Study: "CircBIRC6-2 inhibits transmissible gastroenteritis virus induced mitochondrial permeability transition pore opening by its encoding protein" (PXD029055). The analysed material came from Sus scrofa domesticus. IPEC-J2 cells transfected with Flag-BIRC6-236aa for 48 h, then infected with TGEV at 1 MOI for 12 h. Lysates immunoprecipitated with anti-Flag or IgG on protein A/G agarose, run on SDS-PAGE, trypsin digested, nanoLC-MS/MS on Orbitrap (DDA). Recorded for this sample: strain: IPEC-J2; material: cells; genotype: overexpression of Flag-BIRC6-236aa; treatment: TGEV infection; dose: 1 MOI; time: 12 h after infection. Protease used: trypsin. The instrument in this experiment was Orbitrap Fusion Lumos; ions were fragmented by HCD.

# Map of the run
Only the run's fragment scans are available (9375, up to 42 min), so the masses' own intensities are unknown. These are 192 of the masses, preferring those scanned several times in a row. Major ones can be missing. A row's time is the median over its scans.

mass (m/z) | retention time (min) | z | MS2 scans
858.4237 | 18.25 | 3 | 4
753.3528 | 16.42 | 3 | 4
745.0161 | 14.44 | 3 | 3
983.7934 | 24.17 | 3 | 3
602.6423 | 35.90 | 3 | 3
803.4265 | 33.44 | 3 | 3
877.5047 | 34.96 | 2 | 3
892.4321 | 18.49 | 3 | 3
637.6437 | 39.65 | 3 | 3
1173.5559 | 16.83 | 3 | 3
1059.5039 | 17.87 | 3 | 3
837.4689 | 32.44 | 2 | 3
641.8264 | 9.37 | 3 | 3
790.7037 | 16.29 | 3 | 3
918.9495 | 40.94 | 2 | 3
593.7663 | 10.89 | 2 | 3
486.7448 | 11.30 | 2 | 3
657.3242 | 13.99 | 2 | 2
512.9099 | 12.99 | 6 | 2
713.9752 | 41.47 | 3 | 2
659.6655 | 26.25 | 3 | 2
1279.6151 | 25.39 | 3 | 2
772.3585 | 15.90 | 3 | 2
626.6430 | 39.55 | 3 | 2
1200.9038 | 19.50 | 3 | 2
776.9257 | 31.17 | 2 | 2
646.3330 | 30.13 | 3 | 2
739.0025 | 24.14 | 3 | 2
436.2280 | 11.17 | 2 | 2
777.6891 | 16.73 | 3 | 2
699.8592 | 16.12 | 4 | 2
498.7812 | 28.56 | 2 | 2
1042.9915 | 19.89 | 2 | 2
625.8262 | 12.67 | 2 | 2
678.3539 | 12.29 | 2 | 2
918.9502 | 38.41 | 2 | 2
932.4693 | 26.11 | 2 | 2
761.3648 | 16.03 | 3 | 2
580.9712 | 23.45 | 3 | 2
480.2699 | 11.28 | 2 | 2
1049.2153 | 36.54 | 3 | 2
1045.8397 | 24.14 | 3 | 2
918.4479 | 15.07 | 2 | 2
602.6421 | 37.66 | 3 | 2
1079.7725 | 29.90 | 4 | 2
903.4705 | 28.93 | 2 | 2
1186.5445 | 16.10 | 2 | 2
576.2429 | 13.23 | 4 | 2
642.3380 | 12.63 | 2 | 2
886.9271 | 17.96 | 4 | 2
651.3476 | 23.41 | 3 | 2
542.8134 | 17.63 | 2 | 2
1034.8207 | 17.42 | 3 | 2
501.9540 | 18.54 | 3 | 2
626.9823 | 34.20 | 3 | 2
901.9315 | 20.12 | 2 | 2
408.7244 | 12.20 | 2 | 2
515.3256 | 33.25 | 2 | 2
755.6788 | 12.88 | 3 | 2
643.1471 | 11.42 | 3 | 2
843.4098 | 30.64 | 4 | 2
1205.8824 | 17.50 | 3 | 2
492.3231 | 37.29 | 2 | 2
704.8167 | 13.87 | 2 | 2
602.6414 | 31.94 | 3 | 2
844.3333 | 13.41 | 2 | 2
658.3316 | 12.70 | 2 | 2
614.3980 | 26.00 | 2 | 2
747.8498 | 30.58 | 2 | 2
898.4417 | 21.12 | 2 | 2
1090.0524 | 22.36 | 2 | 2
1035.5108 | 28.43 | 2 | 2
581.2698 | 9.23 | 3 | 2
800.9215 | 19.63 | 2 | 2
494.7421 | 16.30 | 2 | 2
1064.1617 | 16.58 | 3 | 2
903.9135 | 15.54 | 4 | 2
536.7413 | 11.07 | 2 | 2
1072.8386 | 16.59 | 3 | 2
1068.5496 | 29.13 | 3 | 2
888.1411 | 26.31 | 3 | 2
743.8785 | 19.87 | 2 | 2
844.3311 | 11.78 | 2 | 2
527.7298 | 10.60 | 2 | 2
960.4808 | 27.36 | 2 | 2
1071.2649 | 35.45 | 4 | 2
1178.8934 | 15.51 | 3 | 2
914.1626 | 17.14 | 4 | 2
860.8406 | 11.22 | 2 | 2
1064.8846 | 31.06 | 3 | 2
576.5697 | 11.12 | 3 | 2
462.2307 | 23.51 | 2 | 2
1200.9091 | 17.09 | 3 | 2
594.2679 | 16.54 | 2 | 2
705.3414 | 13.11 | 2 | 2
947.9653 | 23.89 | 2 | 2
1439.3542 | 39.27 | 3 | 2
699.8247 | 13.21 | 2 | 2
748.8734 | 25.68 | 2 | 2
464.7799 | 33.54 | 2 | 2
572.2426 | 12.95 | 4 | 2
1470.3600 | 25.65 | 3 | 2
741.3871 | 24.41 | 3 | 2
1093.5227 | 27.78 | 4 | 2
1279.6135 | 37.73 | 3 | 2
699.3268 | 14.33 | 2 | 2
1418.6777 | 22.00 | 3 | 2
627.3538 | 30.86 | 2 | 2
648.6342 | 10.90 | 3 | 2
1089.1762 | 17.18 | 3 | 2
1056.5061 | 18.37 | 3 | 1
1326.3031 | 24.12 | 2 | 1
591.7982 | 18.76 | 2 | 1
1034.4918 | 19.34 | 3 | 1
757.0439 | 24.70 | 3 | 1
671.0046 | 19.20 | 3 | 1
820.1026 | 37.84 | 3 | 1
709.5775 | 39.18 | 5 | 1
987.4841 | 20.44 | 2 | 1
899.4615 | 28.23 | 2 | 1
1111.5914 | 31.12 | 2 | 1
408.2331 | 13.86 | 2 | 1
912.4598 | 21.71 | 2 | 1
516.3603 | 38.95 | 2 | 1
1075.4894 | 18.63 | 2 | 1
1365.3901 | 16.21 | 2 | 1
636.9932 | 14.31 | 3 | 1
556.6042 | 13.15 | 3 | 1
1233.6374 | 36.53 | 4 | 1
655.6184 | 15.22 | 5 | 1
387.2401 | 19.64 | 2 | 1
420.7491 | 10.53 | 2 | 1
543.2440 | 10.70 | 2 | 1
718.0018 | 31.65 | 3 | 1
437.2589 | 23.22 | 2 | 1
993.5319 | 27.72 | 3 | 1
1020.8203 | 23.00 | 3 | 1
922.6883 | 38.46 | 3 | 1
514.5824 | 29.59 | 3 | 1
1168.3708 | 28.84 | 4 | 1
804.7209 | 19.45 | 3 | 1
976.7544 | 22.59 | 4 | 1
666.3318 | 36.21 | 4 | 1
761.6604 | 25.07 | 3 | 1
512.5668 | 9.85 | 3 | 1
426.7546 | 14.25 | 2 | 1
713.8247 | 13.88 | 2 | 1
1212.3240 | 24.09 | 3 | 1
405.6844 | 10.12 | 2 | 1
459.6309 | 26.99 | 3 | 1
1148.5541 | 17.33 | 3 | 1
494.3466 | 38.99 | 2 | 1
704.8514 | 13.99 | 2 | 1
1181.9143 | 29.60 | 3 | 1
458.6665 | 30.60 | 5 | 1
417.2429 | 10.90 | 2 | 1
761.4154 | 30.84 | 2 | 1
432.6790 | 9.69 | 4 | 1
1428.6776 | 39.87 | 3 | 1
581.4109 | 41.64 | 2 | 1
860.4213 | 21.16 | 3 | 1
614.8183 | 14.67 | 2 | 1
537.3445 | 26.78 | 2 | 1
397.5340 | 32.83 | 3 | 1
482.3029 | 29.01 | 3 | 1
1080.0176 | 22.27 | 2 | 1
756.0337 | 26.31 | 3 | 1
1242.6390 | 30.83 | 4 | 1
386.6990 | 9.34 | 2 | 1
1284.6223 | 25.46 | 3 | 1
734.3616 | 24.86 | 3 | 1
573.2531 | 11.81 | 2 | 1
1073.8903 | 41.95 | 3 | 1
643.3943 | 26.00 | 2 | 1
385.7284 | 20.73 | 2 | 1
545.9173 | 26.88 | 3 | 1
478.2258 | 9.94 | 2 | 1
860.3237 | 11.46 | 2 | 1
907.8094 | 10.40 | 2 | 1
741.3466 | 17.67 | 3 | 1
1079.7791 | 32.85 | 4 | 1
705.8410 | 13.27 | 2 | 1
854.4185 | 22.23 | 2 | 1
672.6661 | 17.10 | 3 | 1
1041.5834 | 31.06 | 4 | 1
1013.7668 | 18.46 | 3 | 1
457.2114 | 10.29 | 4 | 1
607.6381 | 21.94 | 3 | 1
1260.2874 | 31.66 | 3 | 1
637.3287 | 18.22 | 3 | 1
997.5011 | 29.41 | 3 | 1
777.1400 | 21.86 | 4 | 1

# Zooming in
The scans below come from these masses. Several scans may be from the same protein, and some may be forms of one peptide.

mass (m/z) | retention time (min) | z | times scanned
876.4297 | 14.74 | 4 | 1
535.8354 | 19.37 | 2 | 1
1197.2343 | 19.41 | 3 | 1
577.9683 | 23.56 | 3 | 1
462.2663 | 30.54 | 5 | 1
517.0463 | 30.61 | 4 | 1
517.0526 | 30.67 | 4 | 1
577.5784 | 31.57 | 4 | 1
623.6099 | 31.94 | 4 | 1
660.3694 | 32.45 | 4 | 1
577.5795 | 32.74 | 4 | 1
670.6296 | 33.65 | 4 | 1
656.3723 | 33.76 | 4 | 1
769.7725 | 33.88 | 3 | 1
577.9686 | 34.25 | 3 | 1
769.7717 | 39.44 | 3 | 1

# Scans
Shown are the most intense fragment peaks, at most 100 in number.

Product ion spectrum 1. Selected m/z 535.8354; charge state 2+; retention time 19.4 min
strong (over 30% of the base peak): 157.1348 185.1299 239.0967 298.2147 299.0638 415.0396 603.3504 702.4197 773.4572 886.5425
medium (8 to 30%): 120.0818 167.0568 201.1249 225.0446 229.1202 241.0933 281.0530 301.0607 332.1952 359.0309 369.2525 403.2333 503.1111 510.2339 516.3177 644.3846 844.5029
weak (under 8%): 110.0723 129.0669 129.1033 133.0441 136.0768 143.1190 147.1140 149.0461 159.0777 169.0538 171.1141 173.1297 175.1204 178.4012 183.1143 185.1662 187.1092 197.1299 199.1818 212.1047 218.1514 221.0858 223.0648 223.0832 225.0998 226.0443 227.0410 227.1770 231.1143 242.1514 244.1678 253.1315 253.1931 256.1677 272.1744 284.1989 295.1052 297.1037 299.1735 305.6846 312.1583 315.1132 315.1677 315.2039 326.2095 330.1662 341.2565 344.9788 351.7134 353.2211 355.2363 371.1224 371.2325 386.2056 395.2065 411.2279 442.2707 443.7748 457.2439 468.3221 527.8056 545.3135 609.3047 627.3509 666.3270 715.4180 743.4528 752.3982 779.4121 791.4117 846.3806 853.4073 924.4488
Labelled peaks:
129.1033	y(1)-H2O
147.1140	y(1)
157.1348	a(2)
185.1299	b(2)
244.1678	y(2)
284.1989	internal LIG
298.2147	b(3)
355.2363	b(4)
371.2325	internal IGLS
443.7748	y(8)(2+)
457.2439	internal SK(cam)SP
468.3221	b(5)
516.3177	y(4)
603.3504	y(5)
773.4572	y(7)
886.5425	y(8)
Shortlist:
  ALIGLSK(cam)SPK, 75%
  other, 25%
Protein: NADH-ubiquinone oxidoreductase 75 kDa subunit, mitochondrial (NDUFS1, A0A8D1AAL8), if the peptide is right

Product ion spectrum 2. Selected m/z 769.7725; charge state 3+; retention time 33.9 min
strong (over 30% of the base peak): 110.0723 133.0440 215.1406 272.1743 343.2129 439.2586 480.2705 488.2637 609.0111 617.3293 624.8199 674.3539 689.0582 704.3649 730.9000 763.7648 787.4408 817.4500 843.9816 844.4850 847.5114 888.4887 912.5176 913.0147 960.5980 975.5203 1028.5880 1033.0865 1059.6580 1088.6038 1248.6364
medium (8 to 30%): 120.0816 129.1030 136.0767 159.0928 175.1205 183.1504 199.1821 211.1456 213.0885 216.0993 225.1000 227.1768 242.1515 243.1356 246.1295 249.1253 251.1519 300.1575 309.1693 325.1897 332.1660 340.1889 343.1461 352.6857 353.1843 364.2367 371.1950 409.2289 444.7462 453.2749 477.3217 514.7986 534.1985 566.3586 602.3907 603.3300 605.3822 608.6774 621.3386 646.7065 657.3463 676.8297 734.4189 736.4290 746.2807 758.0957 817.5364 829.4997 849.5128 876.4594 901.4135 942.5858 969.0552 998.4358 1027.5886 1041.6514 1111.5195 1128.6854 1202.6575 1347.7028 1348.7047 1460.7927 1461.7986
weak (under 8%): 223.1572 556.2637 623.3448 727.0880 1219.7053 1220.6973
Labelled peaks:
110.0723	imm H
133.0440	imm C(cam)
175.1205	y(1)
199.1821	internal LI-CO
215.1406	a(2)
223.1572	internal LH-CO
225.1000	internal SH
227.1768	internal LI
242.1515	internal IGA
243.1356	b(2)
251.1519	internal LH
272.1743	y(2)
300.1575	b(3)
309.1693	y(5)(2+)
343.2129	y(3)
352.6857	y(6)(2+)
353.1843	b(4)-H2O
364.2367	internal LHL
371.1950	b(4)
409.2289	y(7)(2+)
444.7462	y(8)(2+)
477.3217	internal LHLI
480.2705	y(4)
488.2637	y(9)(2+)
603.3300	b(6)-H2O
617.3293	y(5)
621.3386	b(6)
624.8199	y(11)(2+)
674.3539	y(12)(2+)
689.0582	y(19)(3+)
704.3649	y(6)
730.9000	y(13)(2+)
734.4189	b(7)
763.7648	precursor-H2O(3+)
787.4408	y(14)(2+)
817.4500	y(7)
829.4997	b(8)-H2O
843.9816	y(15)(2+)
844.4850	y(15)(2+) iso1
847.5114	b(8)
888.4887	y(8)
912.5176	y(16)(2+)
913.0147	y(16)(2+) iso1
942.5858	b(9)-H2O
960.5980	b(9)
969.0552	y(17)(2+)
975.5203	y(9)
1033.0865	y(19)(2+)
1041.6514	b(10)-H2O
1059.6580	b(10)
1088.6038	y(10)
1219.7053	b(11)
1248.6364	y(11)
1347.7028	y(12)
1348.7047	y(12) iso1
1460.7927	y(13)
1461.7986	y(13) iso1
Shortlist:
  EIGALHLILVC(cam)LSALSHHAPR, 99%
Protein: Dual E2 ubiquitin-conjugating enzyme/E3 ubiquitin-protein ligase BIRC6 (A0A4X1TAP8)

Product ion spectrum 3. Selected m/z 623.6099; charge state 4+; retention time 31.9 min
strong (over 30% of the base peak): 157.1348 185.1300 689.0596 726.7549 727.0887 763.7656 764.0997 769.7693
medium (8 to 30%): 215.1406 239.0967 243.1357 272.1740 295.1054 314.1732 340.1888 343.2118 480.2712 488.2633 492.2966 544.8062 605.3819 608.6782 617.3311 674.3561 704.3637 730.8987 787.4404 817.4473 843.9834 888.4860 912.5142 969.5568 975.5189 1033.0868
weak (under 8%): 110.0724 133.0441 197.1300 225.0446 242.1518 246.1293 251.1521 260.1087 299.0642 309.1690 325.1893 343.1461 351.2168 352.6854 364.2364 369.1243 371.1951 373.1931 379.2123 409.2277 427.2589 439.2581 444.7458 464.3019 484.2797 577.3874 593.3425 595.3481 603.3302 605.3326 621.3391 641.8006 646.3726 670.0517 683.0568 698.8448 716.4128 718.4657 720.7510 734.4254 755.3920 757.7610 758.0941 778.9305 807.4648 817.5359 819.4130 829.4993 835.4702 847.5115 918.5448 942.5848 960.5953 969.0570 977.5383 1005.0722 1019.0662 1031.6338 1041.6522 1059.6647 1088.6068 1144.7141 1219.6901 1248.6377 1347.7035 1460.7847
Against scan 2, this peptide measures about 184.11 Da heavier. The peaks in common include that scan's y(13), y(13)(2+), y(14)(2+), y(15)(2+), y(16)(2+), y(17)(2+), y(19)(2+) and y(19)(3+). Moved by the same mass: that scan's b(2) to 427.2589 (b(4) here), b(3) to 484.2797 (b(5) here), b(7) to 918.5448 (b(9) here), b(8) to 1031.6338 (b(10) here), b(9) to 1144.7141 (b(11) here).
Labelled peaks:
110.0724	imm H
133.0441	imm C(cam)
157.1348	a(2)
185.1300	b(2)
215.1406	internal LE-CO
242.1518	internal IGA
243.1357	internal LE
251.1521	internal LH
260.1087	internal VC(cam)
272.1740	y(2)
309.1690	y(5)(2+)
314.1732	b(3)
343.2118	y(3)
352.6854	y(6)(2+)
364.2364	internal LHL
371.1951	internal EIGA
373.1931	internal LVC(cam)
379.2123	internal GALH
409.2277	y(7)(2+)
427.2589	b(4)
444.7458	y(8)(2+)
480.2712	y(4)
484.2797	b(5)
488.2633	y(9)(2+)
544.8062	y(10)(2+)
608.6782	y(16)(3+)
617.3311	y(5)
646.3726	y(17)(3+)
670.0517	y(18)(3+)
674.3561	y(12)(2+)
689.0596	y(19)(3+)
704.3637	y(6)
726.7549	y(20)(3+)
727.0887	y(20)(3+) iso1
730.8987	y(13)(2+)
769.7693	y(21)(3+)
778.9305	y(14)-NH3(2+)
787.4404	y(14)(2+)
807.4648	y(22)(3+)
817.4473	y(7)
835.4702	y(15)-NH3(2+)
843.9834	y(15)(2+)
888.4860	y(8)
912.5142	y(16)(2+)
918.5448	b(9)
969.0570	y(17)(2+)
969.5568	y(17)(2+) iso1
975.5189	y(9)
1031.6338	b(10)
1033.0868	y(19)(2+)
1088.6068	y(10)
1144.7141	b(11)
1248.6377	y(11)
1347.7035	y(12)
1460.7847	y(13)
Shortlist:
  ALEIGALHLILVC(cam)LSALSHHAPR, 99%
Protein: Dual E2 ubiquitin-conjugating enzyme/E3 ubiquitin-protein ligase BIRC6 (A0A4X1TAP8)

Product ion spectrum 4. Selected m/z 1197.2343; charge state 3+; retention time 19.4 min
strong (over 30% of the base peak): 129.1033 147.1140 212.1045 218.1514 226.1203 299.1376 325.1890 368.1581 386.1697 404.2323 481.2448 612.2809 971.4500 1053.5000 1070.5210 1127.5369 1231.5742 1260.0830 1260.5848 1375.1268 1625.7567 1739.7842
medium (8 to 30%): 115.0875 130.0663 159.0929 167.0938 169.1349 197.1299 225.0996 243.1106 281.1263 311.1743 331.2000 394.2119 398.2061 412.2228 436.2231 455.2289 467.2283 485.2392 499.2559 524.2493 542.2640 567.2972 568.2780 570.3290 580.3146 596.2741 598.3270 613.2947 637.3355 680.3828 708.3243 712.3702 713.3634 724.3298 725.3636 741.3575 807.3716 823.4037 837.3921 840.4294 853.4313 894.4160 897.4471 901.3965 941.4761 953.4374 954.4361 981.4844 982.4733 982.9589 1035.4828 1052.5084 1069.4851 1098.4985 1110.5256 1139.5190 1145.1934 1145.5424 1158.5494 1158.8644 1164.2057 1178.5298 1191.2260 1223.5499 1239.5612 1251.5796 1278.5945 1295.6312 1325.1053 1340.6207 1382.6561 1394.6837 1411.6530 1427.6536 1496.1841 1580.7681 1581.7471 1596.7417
Labelled peaks:
129.1033	y(1)-H2O
147.1140	y(1)
159.0929	imm W
218.1514	y(2)
567.2972	y(5)
708.3243	b(17)-H2O(2+)
894.4160	b(21)(2+)
1069.4851	b(26)-NH3(2+)
1178.5298	y(25)(2+)
1191.2260	precursor-H2O(3+)
1260.0830	b(30)-H2O(2+)
1260.5848	b(30)-NH3(2+)
1427.6536	y(29)(2+)
1496.1841	y(30)(2+)
1581.7471	y(33)(2+)
Shortlist:
  GAAGGGGGGGHWGVRAQEPGAAAAGPPAAE(me)GEDGQDPHAK, 10%
  GAAGGGGGGGHWGVRAQEPGAAAAGPPAAEGE(me)DGQDPHAK, 10%
  GAAGGGGGGGHWGVRAQEPGAAAAGPPAAEGED(me)GQDPHAK, 5%
  DFNFEKLSFDAAEM(ox)AGGAQDLGLQGMGNLEPITS, 5%
  other, 70%
Protein: Thioredoxin domain-containing protein 5 (A0A8D1RMH6), if the peptide is right

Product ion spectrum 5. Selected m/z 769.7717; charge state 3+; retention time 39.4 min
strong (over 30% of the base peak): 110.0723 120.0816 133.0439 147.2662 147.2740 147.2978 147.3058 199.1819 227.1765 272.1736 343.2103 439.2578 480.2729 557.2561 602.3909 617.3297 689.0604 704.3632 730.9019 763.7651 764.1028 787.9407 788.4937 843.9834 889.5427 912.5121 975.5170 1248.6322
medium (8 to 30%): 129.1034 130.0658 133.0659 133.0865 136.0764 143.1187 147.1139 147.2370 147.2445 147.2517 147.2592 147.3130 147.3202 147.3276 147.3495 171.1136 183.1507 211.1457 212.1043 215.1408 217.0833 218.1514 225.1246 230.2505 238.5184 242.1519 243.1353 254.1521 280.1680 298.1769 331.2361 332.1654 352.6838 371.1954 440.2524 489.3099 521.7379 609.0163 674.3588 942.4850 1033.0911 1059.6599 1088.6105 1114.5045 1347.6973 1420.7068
Same precursor as scan 2, but 6 min later. Shared peaks include scan 2's y(11), y(12), y(12)(2+), y(13)(2+), y(15)(2+), y(16)(2+), y(19)(2+) and y(19)(3+).
Labelled peaks:
110.0723	imm H
133.0439	imm C(cam)
143.1187	internal IG-CO
171.1136	internal IG
199.1819	internal LI-CO
215.1408	a(2)
225.1246	b(2)-H2O
227.1765	internal LI
242.1519	internal IGA
243.1353	b(2)
272.1736	y(2)
343.2103	y(3)
352.6838	y(6)(2+)
371.1954	b(4)
480.2729	y(4)
617.3297	y(5)
674.3588	y(12)(2+)
689.0604	y(19)(3+)
704.3632	y(6)
730.9019	y(13)(2+)
763.7651	precursor-H2O(3+)
764.1028	precursor-H2O(3+) iso1
843.9834	y(15)(2+)
912.5121	y(16)(2+)
975.5170	y(9)
1033.0911	y(19)(2+)
1059.6599	b(10)
1088.6105	y(10)
1248.6322	y(11)
1347.6973	y(12)
Shortlist:
  EIGALHLILVC(cam)LSALSHHAPR, 99%
Protein: Dual E2 ubiquitin-conjugating enzyme/E3 ubiquitin-protein ligase BIRC6 (A0A4X1TAP8)

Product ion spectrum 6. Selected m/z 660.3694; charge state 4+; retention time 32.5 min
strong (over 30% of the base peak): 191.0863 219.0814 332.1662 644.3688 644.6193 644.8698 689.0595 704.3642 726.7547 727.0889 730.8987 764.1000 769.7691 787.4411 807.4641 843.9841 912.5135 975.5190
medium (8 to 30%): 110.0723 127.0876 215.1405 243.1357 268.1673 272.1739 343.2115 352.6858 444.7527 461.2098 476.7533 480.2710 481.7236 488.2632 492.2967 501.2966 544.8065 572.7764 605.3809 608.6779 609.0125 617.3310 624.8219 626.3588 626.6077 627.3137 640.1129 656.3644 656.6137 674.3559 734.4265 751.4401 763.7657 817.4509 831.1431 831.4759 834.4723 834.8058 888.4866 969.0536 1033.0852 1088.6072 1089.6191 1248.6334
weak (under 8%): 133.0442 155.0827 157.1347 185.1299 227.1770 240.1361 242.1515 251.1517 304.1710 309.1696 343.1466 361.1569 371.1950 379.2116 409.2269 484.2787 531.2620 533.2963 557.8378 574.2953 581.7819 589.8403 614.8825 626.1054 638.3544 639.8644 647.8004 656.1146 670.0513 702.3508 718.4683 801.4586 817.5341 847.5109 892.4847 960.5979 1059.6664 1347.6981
Compared with scan 3, the neutral mass is about 147.04 Da heavier. Shared peaks include scan 3's y(16)(3+), y(17)(2+), y(18)(3+), y(19)(2+), y(19)(3+), y(20)(3+), y(21)(3+) and y(22)(3+). Shifted by that mass: that scan's b(2) to 332.1662 (b(3) here), b(3) to 461.2098 (b(4) here), b(4) to 574.2953 (b(5) here).
Labelled peaks:
110.0723	imm H
133.0442	imm C(cam)
155.0827	b(2)-CH4SO
157.1347	internal AL-CO
185.1299	internal AL
191.0863	a(2)
215.1405	internal LE-CO
219.0814	b(2)
227.1770	internal LI
242.1515	internal IGA
243.1357	internal LE
251.1517	internal LH
268.1673	b(3)-CH4SO
272.1739	y(2)
304.1710	a(3)
309.1696	y(5)(2+)
332.1662	b(3)
343.1466	internal C(cam)LS-H2O
343.2115	y(3)
352.6858	y(6)(2+)
361.1569	internal C(cam)LS
371.1950	internal EIGA
379.2116	internal GALH
409.2269	y(7)(2+)
461.2098	b(4)
476.7533	b(9)(2+)
480.2710	y(4)
488.2632	y(9)(2+)
533.2963	b(10)(2+)
544.8065	y(10)(2+)
574.2953	b(5)
589.8403	b(11)(2+)
608.6779	y(16)(3+)
609.0125	y(16)(3+) iso1
617.3310	y(5)
624.8219	y(11)(2+)
638.3544	b(7)-CH4SO
644.3688	precursor-CH4SO(4+)
644.6193	precursor-CH4SO(4+) iso1
644.8698	precursor-CH4SO(4+) iso2
656.1146	precursor-NH3(4+)
656.3644	precursor-NH3(4+) iso1
656.6137	precursor-NH3(4+) iso2
670.0513	y(18)(3+)
674.3559	y(12)(2+)
689.0595	y(19)(3+)
702.3508	b(7)
704.3642	y(6)
726.7547	y(20)(3+)
727.0889	y(20)(3+) iso1
730.8987	y(13)(2+)
751.4401	b(8)-CH4SO
769.7691	y(21)(3+)
787.4411	y(14)(2+)
807.4641	y(22)(3+)
817.4509	y(7)
831.1431	y(23)(3+)
831.4759	y(23)(3+) iso1
843.9841	y(15)(2+)
888.4866	y(8)
912.5135	y(16)(2+)
969.0536	y(17)(2+)
975.5190	y(9)
1033.0852	y(19)(2+)
1088.6072	y(10)
1089.6191	y(20)(2+)
1248.6334	y(11)
1347.6981	y(12)
Shortlist:
  M(ox)ALEIGALHLILVC(cam)LSALSHHAPR, 99%
Protein: Dual E2 ubiquitin-conjugating enzyme/E3 ubiquitin-protein ligase BIRC6 (A0A4X1TAP8)

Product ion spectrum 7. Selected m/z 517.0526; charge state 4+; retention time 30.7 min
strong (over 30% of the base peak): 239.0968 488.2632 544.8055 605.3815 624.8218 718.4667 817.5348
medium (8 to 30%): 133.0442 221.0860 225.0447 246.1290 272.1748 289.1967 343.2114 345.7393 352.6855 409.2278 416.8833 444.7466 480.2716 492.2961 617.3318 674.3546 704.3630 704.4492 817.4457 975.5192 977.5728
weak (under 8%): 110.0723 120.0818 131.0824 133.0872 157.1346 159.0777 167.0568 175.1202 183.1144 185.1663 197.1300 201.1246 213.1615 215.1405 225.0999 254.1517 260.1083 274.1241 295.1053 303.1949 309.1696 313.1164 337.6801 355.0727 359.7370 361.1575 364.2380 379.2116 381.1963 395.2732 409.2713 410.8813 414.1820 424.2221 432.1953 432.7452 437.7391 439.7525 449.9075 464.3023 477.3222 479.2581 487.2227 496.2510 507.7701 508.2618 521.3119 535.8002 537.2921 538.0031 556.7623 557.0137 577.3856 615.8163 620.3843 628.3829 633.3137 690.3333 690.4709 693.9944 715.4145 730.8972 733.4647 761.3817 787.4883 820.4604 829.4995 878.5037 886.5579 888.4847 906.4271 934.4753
Against scan 5, the neutral mass is about 242.11 Da lighter. The peaks in common include that scan's y(3), y(4), y(5), y(6), y(6)(2+), y(9), y(12)(2+) and y(13)(2+). Moved by the same mass: that scan's b(10) to 817.5348 (b(8) here).
Labelled peaks:
110.0723	imm H
131.0824	internal SA-CO
133.0442	imm C(cam)
159.0777	internal SA
175.1202	y(1)
183.1144	internal LS-H2O
185.1663	internal LV-CO
201.1246	internal LS
213.1615	internal LV
225.0999	internal SH
246.1290	internal C(cam)L-CO
260.1083	internal VC(cam)
272.1748	y(2)
274.1241	internal C(cam)L
303.1949	b(6)(2+)
309.1696	y(5)(2+)
343.2114	y(3)
352.6855	y(6)(2+)
359.7370	b(7)(2+)
361.1575	internal C(cam)LS
364.2380	internal LHL
379.2116	b(4)
409.2278	y(7)(2+)
409.2713	b(8)(2+)
416.8833	y(11)(3+)
432.1953	internal C(cam)LSA
444.7466	y(8)(2+)
449.9075	y(12)(3+)
464.3023	a(5)
477.3222	internal LHLI
479.2581	y(9)-H2O(2+)
480.2716	y(4)
488.2632	y(9)(2+)
492.2961	b(5)
535.8002	y(10)-H2O(2+)
544.8055	y(10)(2+)
577.3856	a(6)
605.3815	b(6)
615.8163	y(11)-H2O(2+)
617.3318	y(5)
624.8218	y(11)(2+)
674.3546	y(12)(2+)
690.4709	a(7)
704.3630	y(6)
718.4667	b(7)
730.8972	y(13)(2+)
817.4457	y(7)
817.5348	b(8)
888.4847	y(8)
975.5192	y(9)
977.5728	b(9)
Shortlist:
  GALHLILVC(cam)LSALSHHAPR, 90%
Protein: Dual E2 ubiquitin-conjugating enzyme/E3 ubiquitin-protein ligase BIRC6 (A0A4X1TAP8)

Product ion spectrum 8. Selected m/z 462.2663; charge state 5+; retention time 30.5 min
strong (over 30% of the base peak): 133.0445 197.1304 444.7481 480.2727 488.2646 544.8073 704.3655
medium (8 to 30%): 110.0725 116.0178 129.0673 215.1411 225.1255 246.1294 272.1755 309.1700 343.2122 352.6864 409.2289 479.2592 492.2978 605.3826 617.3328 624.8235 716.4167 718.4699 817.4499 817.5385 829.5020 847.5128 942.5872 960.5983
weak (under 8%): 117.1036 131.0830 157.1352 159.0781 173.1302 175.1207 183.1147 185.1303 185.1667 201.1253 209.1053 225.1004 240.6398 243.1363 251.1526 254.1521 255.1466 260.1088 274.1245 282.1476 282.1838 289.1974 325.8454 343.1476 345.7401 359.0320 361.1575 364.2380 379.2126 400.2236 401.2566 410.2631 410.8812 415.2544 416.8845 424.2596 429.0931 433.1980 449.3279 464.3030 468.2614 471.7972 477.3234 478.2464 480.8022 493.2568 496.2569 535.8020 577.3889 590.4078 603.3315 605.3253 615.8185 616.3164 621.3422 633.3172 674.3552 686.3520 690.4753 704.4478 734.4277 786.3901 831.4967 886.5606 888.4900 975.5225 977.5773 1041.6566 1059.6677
The same neutral mass as scan 2, at another charge, but 3 min earlier. The peaks in common include scan 2's y(7), y(7)(2+), y(8), y(8)(2+), y(9), y(9)(2+), y(11)(2+) and y(12)(2+).
Labelled peaks:
110.0725	imm H
129.0673	internal GA
131.0830	internal SA-CO
133.0445	imm C(cam)
157.1352	internal AL-CO
159.0781	internal SA
173.1302	internal LS-CO
175.1207	y(1)
183.1147	internal LS-H2O
185.1303	internal AL
201.1253	internal LS
209.1053	internal HA
215.1411	a(2)
225.1004	internal SH
225.1255	b(2)-H2O
240.6398	y(4)(2+)
243.1363	b(2)
246.1294	internal C(cam)L-CO
251.1526	internal LH
255.1466	y(2)-NH3
260.1088	internal VC(cam)
272.1755	y(2)
274.1245	internal C(cam)L
282.1476	b(3)-H2O
309.1700	y(5)(2+)
325.8454	y(9)(3+)
343.1476	internal C(cam)LS-H2O
343.2122	y(3)
352.6864	y(6)(2+)
361.1575	internal C(cam)LS
364.2380	internal LHL
379.2126	internal GALH
400.2236	y(7)-H2O(2+)
409.2289	y(7)(2+)
415.2544	b(8)-H2O(2+)
416.8845	y(11)(3+)
424.2596	b(8)(2+)
433.1980	internal SHHA
444.7481	y(8)(2+)
471.7972	b(9)-H2O(2+)
477.3234	internal LHLI
479.2592	y(9)-H2O(2+)
480.2727	y(4)
480.8022	b(9)(2+)
488.2646	y(9)(2+)
535.8020	y(10)-H2O(2+)
544.8073	y(10)(2+)
603.3315	b(6)-H2O
615.8185	y(11)-H2O(2+)
616.3164	y(11)-H2O(2+) iso1
617.3328	y(5)
621.3422	b(6)
624.8235	y(11)(2+)
674.3552	y(12)(2+)
686.3520	y(6)-H2O
704.3655	y(6)
716.4167	b(7)-H2O
734.4277	b(7)
817.4499	y(7)
829.5020	b(8)-H2O
847.5128	b(8)
888.4900	y(8)
942.5872	b(9)-H2O
960.5983	b(9)
975.5225	y(9)
1041.6566	b(10)-H2O
1059.6677	b(10)
Shortlist:
  EIGALHLILVC(cam)LSALSHHAPR, 99%
Protein: Dual E2 ubiquitin-conjugating enzyme/E3 ubiquitin-protein ligase BIRC6 (A0A4X1TAP8)

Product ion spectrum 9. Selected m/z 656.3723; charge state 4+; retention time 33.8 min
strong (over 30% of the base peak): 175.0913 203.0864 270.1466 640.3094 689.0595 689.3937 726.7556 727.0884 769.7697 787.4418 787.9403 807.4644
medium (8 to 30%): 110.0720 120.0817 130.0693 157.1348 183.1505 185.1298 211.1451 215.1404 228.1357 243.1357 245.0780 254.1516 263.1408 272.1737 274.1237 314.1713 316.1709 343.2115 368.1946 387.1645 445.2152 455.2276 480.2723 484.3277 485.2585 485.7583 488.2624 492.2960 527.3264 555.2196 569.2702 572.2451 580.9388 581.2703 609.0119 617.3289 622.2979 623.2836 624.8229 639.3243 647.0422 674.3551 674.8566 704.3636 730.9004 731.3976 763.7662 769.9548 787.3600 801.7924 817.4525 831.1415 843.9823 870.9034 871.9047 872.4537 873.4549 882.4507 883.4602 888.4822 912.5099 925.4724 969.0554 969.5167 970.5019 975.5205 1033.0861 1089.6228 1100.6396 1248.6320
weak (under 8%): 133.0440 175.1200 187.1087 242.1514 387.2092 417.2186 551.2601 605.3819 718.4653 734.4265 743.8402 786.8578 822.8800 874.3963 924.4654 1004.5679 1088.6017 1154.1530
Relative to scan 6, the neutral mass is about 15.99 Da lighter. Recurring here: scan 6's y(17)(2+), y(19)(2+), y(19)(3+), y(20)(2+), y(20)(3+), y(21)(3+), y(22)(3+) and y(23)(3+). Moved by the same mass: scan 6's b(2) to 203.0864, b(3) to 316.1709, b(4) to 445.2152.
Labelled peaks:
110.0720	imm H
133.0440	imm C(cam)
157.1348	internal AL-CO
175.0913	a(2)
175.1200	y(1)
185.1298	internal AL
203.0864	b(2)
215.1404	internal LE-CO
242.1514	internal IGA
243.1357	internal LE
272.1737	y(2)
274.1237	internal C(cam)L
314.1713	internal ALE
316.1709	b(3)
343.2115	y(3)
417.2186	a(4)
445.2152	b(4)
480.2723	y(4)
488.2624	y(9)(2+)
617.3289	y(5)
624.8229	y(11)(2+)
674.3551	y(12)(2+)
674.8566	y(12)(2+) iso1
689.0595	y(19)(3+)
689.3937	y(19)(3+) iso1
704.3636	y(6)
726.7556	y(20)(3+)
727.0884	y(20)(3+) iso1
730.9004	y(13)(2+)
731.3976	y(13)(2+) iso1
769.7697	y(21)(3+)
787.4418	y(14)(2+)
787.9403	y(14)(2+) iso1
807.4644	y(22)(3+)
817.4525	y(7)
831.1415	y(23)(3+)
843.9823	y(15)(2+)
888.4822	y(8)
912.5099	y(16)(2+)
969.0554	y(17)(2+)
975.5205	y(9)
1004.5679	y(18)(2+)
1033.0861	y(19)(2+)
1088.6017	y(10)
1089.6228	y(20)(2+)
1154.1530	y(21)(2+)
1248.6320	y(11)
Shortlist:
  MALEIGALHLILVC(cam)LSALSHHAPR, 99%
Protein: Dual E2 ubiquitin-conjugating enzyme/E3 ubiquitin-protein ligase BIRC6 (A0A4X1TAP8)

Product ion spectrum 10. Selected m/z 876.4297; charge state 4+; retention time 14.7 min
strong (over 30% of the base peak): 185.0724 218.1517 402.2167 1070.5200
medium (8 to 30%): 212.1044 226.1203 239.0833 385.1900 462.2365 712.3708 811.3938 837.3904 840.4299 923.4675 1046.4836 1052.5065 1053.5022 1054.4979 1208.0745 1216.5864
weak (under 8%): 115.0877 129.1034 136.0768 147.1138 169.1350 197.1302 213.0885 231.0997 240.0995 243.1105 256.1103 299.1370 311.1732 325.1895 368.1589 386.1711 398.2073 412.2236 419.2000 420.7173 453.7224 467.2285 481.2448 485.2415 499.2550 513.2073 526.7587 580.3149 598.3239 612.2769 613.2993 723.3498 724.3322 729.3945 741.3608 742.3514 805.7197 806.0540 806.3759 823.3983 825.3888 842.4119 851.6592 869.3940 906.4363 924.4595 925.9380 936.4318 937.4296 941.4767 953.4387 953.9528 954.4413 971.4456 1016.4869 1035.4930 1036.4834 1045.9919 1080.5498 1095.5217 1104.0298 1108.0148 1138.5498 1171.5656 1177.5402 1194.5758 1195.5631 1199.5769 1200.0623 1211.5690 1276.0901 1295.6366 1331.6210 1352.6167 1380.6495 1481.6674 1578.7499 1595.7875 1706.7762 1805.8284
Labelled peaks:
129.1034	y(1)-H2O
136.0768	imm Y
147.1138	y(1)
169.1350	a(2)
197.1302	b(2)
218.1517	y(2)
299.1370	internal PNS
311.1732	b(3)
325.1895	internal PQV
368.1589	internal EQQ-H2O
386.1711	internal EQQ
398.2073	b(4)
412.2236	internal PQVS
467.2285	b(5)-H2O
485.2415	b(5)
499.2550	internal EQQL
580.3149	b(6)-H2O
598.3239	b(6)
613.2993	internal PNSSLN
712.3708	b(7)
823.3983	b(8)-NH3
840.4299	b(8)
851.6592	y(30)(4+)
923.4675	b(9)-H2O
924.4595	y(15)(2+)
941.4767	b(9)
953.9528	b(18)(2+)
1045.9919	y(18)-H2O(2+)
1046.4836	y(18)-NH3(2+)
1052.5065	b(10)-H2O
1053.5022	b(10)-NH3
1054.4979	b(10)-NH3 iso1
1070.5200	b(10)
1095.5217	b(21)-H2O(2+)
1194.5758	y(9)
1295.6366	b(12)
Shortlist:
  VPNSSLNQTEPQVSSSHNLTSTEEQQLYWAK, 75%
  other, 25%

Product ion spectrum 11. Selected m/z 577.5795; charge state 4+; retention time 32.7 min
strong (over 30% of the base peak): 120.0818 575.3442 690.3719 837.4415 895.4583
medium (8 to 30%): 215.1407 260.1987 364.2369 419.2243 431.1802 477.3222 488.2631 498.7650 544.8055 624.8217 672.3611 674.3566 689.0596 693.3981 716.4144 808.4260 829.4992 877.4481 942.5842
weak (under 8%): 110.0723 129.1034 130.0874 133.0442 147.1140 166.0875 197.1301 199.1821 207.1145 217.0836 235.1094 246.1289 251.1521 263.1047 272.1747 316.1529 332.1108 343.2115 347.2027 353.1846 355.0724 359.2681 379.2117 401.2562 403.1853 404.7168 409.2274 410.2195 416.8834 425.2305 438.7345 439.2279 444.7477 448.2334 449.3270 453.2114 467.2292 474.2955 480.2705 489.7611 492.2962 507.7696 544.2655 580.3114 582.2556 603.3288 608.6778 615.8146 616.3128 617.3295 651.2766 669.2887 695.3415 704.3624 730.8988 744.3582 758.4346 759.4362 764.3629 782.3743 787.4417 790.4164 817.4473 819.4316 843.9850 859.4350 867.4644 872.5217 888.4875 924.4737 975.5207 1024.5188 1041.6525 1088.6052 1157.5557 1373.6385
Same neutral mass as scan 5, in a different charge state, but 7 min earlier. Shared peaks include that scan's y(5), y(6), y(9), y(10), y(12)(2+), y(13)(2+), y(15)(2+) and y(19)(3+).
Labelled peaks:
110.0723	imm H
133.0442	imm C(cam)
215.1407	a(2)
272.1747	y(2)
343.2115	y(3)
353.1846	b(4)-H2O
364.2369	internal LHL
379.2117	internal GALH
409.2274	y(7)(2+)
416.8834	y(11)(3+)
444.7477	y(8)(2+)
477.3222	internal LHLI
480.2705	y(4)
488.2631	y(9)(2+)
544.8055	y(10)(2+)
603.3288	b(6)-H2O
608.6778	y(16)(3+)
615.8146	y(11)-H2O(2+)
616.3128	y(11)-NH3(2+)
617.3295	y(5)
624.8217	y(11)(2+)
674.3566	y(12)(2+)
689.0596	y(19)(3+)
704.3624	y(6)
716.4144	b(7)-H2O
730.8988	y(13)(2+)
787.4417	y(14)(2+)
817.4473	y(7)
829.4992	b(8)-H2O
843.9850	y(15)(2+)
888.4875	y(8)
942.5842	b(9)-H2O
975.5207	y(9)
1041.6525	b(10)-H2O
1088.6052	y(10)
Shortlist:
  EIGALHLILVC(cam)LSALSHHAPR, 99%
Protein: Dual E2 ubiquitin-conjugating enzyme/E3 ubiquitin-protein ligase BIRC6 (A0A4X1TAP8)

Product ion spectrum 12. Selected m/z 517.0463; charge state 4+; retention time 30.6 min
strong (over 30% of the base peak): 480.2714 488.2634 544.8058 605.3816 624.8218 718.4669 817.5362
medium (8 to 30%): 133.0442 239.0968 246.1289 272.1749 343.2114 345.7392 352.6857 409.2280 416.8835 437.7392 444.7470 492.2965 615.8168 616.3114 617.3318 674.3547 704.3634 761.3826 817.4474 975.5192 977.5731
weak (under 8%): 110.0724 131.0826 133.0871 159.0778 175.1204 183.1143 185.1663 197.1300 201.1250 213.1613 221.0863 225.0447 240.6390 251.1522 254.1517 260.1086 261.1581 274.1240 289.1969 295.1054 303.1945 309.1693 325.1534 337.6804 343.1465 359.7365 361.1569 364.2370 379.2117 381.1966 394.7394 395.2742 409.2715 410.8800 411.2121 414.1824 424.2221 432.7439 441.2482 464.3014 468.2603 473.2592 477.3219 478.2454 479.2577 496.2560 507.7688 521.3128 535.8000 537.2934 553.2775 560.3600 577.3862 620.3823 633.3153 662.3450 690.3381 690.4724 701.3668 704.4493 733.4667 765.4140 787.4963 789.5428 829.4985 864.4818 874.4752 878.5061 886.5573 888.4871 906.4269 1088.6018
The same precursor as scan 7 and at about the same time. Shared peaks include that scan's y(8), y(8)(2+), y(9), y(9)(2+), y(10)(2+), y(11)(2+), y(11)(3+) and y(12)(2+).
Labelled peaks:
110.0724	imm H
131.0826	internal SA-CO
133.0442	imm C(cam)
159.0778	internal SA
175.1204	y(1)
183.1143	internal LS-H2O
185.1663	internal LV-CO
201.1250	internal LS
213.1613	internal LV
240.6390	y(4)(2+)
246.1289	internal C(cam)L-CO
251.1522	internal LH
260.1086	internal VC(cam)
272.1749	y(2)
274.1240	internal C(cam)L
303.1945	b(6)(2+)
309.1693	y(5)(2+)
343.1465	internal C(cam)LS-H2O
343.2114	y(3)
352.6857	y(6)(2+)
359.7365	b(7)(2+)
361.1569	internal C(cam)LS
364.2370	internal LHL
379.2117	b(4)
409.2280	y(7)(2+)
409.2715	b(8)(2+)
416.8835	y(11)(3+)
444.7470	y(8)(2+)
464.3014	a(5)
477.3219	internal LHLI
479.2577	y(9)-H2O(2+)
480.2714	y(4)
488.2634	y(9)(2+)
492.2965	b(5)
535.8000	y(10)-H2O(2+)
544.8058	y(10)(2+)
577.3862	a(6)
605.3816	b(6)
615.8168	y(11)-H2O(2+)
616.3114	y(11)-NH3(2+)
617.3318	y(5)
624.8218	y(11)(2+)
674.3547	y(12)(2+)
690.4724	a(7)
704.3634	y(6)
718.4669	b(7)
789.5428	a(8)
817.4474	y(7)
817.5362	b(8)
888.4871	y(8)
975.5192	y(9)
977.5731	b(9)
1088.6018	y(10)
Shortlist:
  GALHLILVC(cam)LSALSHHAPR, 99%
Protein: Dual E2 ubiquitin-conjugating enzyme/E3 ubiquitin-protein ligase BIRC6 (A0A4X1TAP8)

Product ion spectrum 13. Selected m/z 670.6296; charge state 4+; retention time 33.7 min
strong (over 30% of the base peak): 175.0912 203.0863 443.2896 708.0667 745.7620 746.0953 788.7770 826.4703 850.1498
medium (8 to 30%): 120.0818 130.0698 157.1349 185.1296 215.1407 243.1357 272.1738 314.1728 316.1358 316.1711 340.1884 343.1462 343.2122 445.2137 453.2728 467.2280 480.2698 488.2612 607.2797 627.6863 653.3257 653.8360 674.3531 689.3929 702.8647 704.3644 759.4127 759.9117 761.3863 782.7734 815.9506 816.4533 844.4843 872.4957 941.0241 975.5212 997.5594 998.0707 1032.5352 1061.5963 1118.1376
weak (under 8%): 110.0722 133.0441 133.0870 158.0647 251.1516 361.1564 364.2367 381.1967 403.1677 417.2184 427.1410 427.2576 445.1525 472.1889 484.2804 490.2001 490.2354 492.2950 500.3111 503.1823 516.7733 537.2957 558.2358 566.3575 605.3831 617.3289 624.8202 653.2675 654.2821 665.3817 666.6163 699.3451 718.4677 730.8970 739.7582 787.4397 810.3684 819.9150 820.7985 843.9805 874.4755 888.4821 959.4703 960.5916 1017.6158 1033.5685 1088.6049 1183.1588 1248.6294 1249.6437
Labelled peaks: -
Shortlist: none found

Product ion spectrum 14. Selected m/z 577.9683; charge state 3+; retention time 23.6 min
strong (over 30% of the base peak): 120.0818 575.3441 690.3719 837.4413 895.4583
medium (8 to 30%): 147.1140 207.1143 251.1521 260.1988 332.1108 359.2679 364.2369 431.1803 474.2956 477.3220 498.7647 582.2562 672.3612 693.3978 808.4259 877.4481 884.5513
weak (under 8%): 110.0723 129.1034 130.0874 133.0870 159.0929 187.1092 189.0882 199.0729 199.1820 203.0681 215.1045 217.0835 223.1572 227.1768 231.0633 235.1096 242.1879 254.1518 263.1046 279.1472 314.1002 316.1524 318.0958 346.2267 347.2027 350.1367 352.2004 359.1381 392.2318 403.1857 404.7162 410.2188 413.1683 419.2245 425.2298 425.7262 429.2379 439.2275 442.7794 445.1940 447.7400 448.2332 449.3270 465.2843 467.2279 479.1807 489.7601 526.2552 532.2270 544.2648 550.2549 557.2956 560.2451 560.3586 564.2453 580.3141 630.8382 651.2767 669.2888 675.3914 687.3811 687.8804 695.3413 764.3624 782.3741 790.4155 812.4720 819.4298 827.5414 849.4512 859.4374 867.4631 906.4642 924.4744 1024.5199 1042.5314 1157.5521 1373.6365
Labelled peaks:
120.0818	imm F
129.1034	y(1)-H2O
130.0874	y(1)-NH3
147.1140	y(1)
316.1524	internal VSE
410.2188	b(7)-H2O(2+)
419.2245	b(7)(2+)
439.2275	y(8)-H2O(2+)
448.2332	y(8)(2+)
672.3612	b(6)-H2O
690.3719	b(6)
695.3413	y(6)
764.3624	y(7)-H2O
782.3741	y(7)
819.4298	b(7)-H2O
837.4413	b(7)
877.4481	y(8)-H2O
895.4583	y(8)
1024.5199	y(9)-H2O
1042.5314	y(9)
Shortlist:
  AVSERFFLSTATM(cam)SK, 40%
  other, 60%
Protein: Heat shock protein family A (Hsp70) member 8 (HSPA8, A0A286ZWK2), if the peptide is right

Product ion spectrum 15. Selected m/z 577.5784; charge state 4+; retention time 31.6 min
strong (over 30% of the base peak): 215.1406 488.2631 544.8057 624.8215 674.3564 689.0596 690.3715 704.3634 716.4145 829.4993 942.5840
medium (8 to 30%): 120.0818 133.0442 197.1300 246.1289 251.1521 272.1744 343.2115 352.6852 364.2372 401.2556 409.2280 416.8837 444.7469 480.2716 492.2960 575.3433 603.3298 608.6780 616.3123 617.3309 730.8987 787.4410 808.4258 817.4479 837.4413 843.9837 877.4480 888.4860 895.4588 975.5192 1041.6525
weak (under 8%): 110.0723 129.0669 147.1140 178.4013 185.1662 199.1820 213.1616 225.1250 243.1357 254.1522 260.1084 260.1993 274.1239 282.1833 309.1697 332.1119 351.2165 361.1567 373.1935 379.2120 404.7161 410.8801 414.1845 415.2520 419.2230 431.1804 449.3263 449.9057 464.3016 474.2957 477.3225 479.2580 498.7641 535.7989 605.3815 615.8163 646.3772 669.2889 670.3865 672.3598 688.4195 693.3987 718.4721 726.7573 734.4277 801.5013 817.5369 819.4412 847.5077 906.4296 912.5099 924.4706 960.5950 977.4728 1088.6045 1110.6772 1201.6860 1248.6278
Same precursor as scan 11. The peaks in common include that scan's y(11)(2+), y(11)(3+), y(12)(2+), y(13)(2+), y(14)(2+), y(15)(2+), y(16)(3+) and y(19)(3+).
Labelled peaks:
110.0723	imm H
129.0669	internal GA
133.0442	imm C(cam)
185.1662	internal LV-CO
213.1616	internal LV
215.1406	a(2)
225.1250	b(2)-H2O
243.1357	b(2)
246.1289	internal C(cam)L-CO
251.1521	internal LH
260.1084	internal VC(cam)
272.1744	y(2)
274.1239	internal C(cam)L
309.1697	y(5)(2+)
343.2115	y(3)
352.6852	y(6)(2+)
361.1567	internal C(cam)LS
364.2372	internal LHL
373.1935	internal LVC(cam)
379.2120	internal GALH
409.2280	y(7)(2+)
415.2520	b(8)-H2O(2+)
416.8837	y(11)(3+)
444.7469	y(8)(2+)
449.9057	y(12)(3+)
477.3225	internal LHLI
479.2580	y(9)-H2O(2+)
480.2716	y(4)
488.2631	y(9)(2+)
535.7989	y(10)-H2O(2+)
544.8057	y(10)(2+)
603.3298	b(6)-H2O
608.6780	y(16)(3+)
615.8163	y(11)-H2O(2+)
616.3123	y(11)-NH3(2+)
617.3309	y(5)
624.8215	y(11)(2+)
646.3772	y(17)(3+)
674.3564	y(12)(2+)
689.0596	y(19)(3+)
704.3634	y(6)
716.4145	b(7)-H2O
726.7573	y(20)(3+)
730.8987	y(13)(2+)
734.4277	b(7)
787.4410	y(14)(2+)
817.4479	y(7)
829.4993	b(8)-H2O
843.9837	y(15)(2+)
847.5077	b(8)
888.4860	y(8)
912.5099	y(16)(2+)
942.5840	b(9)-H2O
960.5950	b(9)
975.5192	y(9)
1041.6525	b(10)-H2O
1088.6045	y(10)
1201.6860	b(11)-H2O
1248.6278	y(11)
Shortlist:
  EIGALHLILVC(cam)LSALSHHAPR, 99%
Protein: Dual E2 ubiquitin-conjugating enzyme/E3 ubiquitin-protein ligase BIRC6 (A0A4X1TAP8)

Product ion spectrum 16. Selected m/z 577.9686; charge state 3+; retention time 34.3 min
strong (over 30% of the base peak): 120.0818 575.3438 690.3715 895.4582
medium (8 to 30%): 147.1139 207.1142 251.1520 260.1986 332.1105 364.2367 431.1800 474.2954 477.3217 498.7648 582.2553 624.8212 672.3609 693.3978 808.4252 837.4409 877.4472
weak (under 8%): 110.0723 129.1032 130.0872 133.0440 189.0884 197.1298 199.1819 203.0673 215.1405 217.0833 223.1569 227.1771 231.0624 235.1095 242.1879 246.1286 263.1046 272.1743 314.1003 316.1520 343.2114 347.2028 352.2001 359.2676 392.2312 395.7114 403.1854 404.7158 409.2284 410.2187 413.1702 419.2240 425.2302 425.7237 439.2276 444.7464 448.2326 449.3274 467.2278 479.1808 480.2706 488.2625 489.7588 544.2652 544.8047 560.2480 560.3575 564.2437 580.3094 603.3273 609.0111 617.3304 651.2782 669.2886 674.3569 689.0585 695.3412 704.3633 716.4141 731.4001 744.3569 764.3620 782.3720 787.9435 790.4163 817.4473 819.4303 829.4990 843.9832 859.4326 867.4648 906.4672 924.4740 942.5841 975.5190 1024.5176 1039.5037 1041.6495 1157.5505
Labelled peaks:
120.0818	imm F
129.1032	y(1)-H2O
130.0872	y(1)-NH3
147.1139	y(1)
316.1520	internal VSE
410.2187	b(7)-H2O(2+)
419.2240	b(7)(2+)
439.2276	y(8)-H2O(2+)
448.2326	y(8)(2+)
695.3412	y(6)
764.3620	y(7)-H2O
782.3720	y(7)
877.4472	y(8)-H2O
895.4582	y(8)
1024.5176	y(9)-H2O
Shortlist:
  AVSERFFLSTATM(cam)SK, 40%
  other, 60%
Protein: Heat shock protein family A (Hsp70) member 8 (HSPA8, A0A286ZWK2), if the peptide is right

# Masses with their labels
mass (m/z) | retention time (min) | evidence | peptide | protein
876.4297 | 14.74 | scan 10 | VPNSSLNQTEPQVSSSHNLTSTEEQQLYWAK (uncertain) | -
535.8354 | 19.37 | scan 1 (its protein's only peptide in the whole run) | ALIGLSK(cam)SPK (uncertain) | NDUFS1, if the peptide is right (rests on one peptide)
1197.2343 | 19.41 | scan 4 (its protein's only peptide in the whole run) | GAAGGGGGGGHWGVRAQEPGAAAAGPPAAE(me)GEDGQDPHAK (only a guess) | Thioredoxin domain-containing protein 5 (A0A8D1RMH6), if the peptide is right (rests on one peptide)
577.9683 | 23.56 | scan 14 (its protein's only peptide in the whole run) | AVSERFFLSTATM(cam)SK (only a guess) | HSPA8, if the peptide is right (rests on one peptide)
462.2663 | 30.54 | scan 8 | EIGALHLILVC(cam)LSALSHHAPR | Dual E2 ubiquitin-conjugating enzyme/E3 ubiquitin-protein ligase BIRC6 (A0A4X1TAP8)
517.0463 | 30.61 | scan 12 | GALHLILVC(cam)LSALSHHAPR | Dual E2 ubiquitin-conjugating enzyme/E3 ubiquitin-protein ligase BIRC6 (A0A4X1TAP8)
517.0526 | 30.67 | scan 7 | GALHLILVC(cam)LSALSHHAPR | Dual E2 ubiquitin-conjugating enzyme/E3 ubiquitin-protein ligase BIRC6 (A0A4X1TAP8)
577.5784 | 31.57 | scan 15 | EIGALHLILVC(cam)LSALSHHAPR | Dual E2 ubiquitin-conjugating enzyme/E3 ubiquitin-protein ligase BIRC6 (A0A4X1TAP8)
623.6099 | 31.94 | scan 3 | ALEIGALHLILVC(cam)LSALSHHAPR | Dual E2 ubiquitin-conjugating enzyme/E3 ubiquitin-protein ligase BIRC6 (A0A4X1TAP8)
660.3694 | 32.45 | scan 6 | M(ox)ALEIGALHLILVC(cam)LSALSHHAPR | Dual E2 ubiquitin-conjugating enzyme/E3 ubiquitin-protein ligase BIRC6 (A0A4X1TAP8)
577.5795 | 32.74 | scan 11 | EIGALHLILVC(cam)LSALSHHAPR | Dual E2 ubiquitin-conjugating enzyme/E3 ubiquitin-protein ligase BIRC6 (A0A4X1TAP8)
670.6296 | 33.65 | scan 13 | unknown | -
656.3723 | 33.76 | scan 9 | MALEIGALHLILVC(cam)LSALSHHAPR | Dual E2 ubiquitin-conjugating enzyme/E3 ubiquitin-protein ligase BIRC6 (A0A4X1TAP8)
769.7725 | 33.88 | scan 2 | EIGALHLILVC(cam)LSALSHHAPR | Dual E2 ubiquitin-conjugating enzyme/E3 ubiquitin-protein ligase BIRC6 (A0A4X1TAP8)
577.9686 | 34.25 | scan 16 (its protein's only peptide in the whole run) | AVSERFFLSTATM(cam)SK (only a guess) | HSPA8, if the peptide is right (rests on one peptide)
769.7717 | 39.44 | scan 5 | EIGALHLILVC(cam)LSALSHHAPR | Dual E2 ubiquitin-conjugating enzyme/E3 ubiquitin-protein ligase BIRC6 (A0A4X1TAP8)

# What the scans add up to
- Scans 2, 3, 5, 6, 7, 8, 9, 11, 12 and 15: 4 peptides of Dual E2 ubiquitin-conjugating enzyme/E3 ubiquitin-protein ligase BIRC6 (A0A4X1TAP8). These scans cover residues 4268-4291 of its 4888 residues.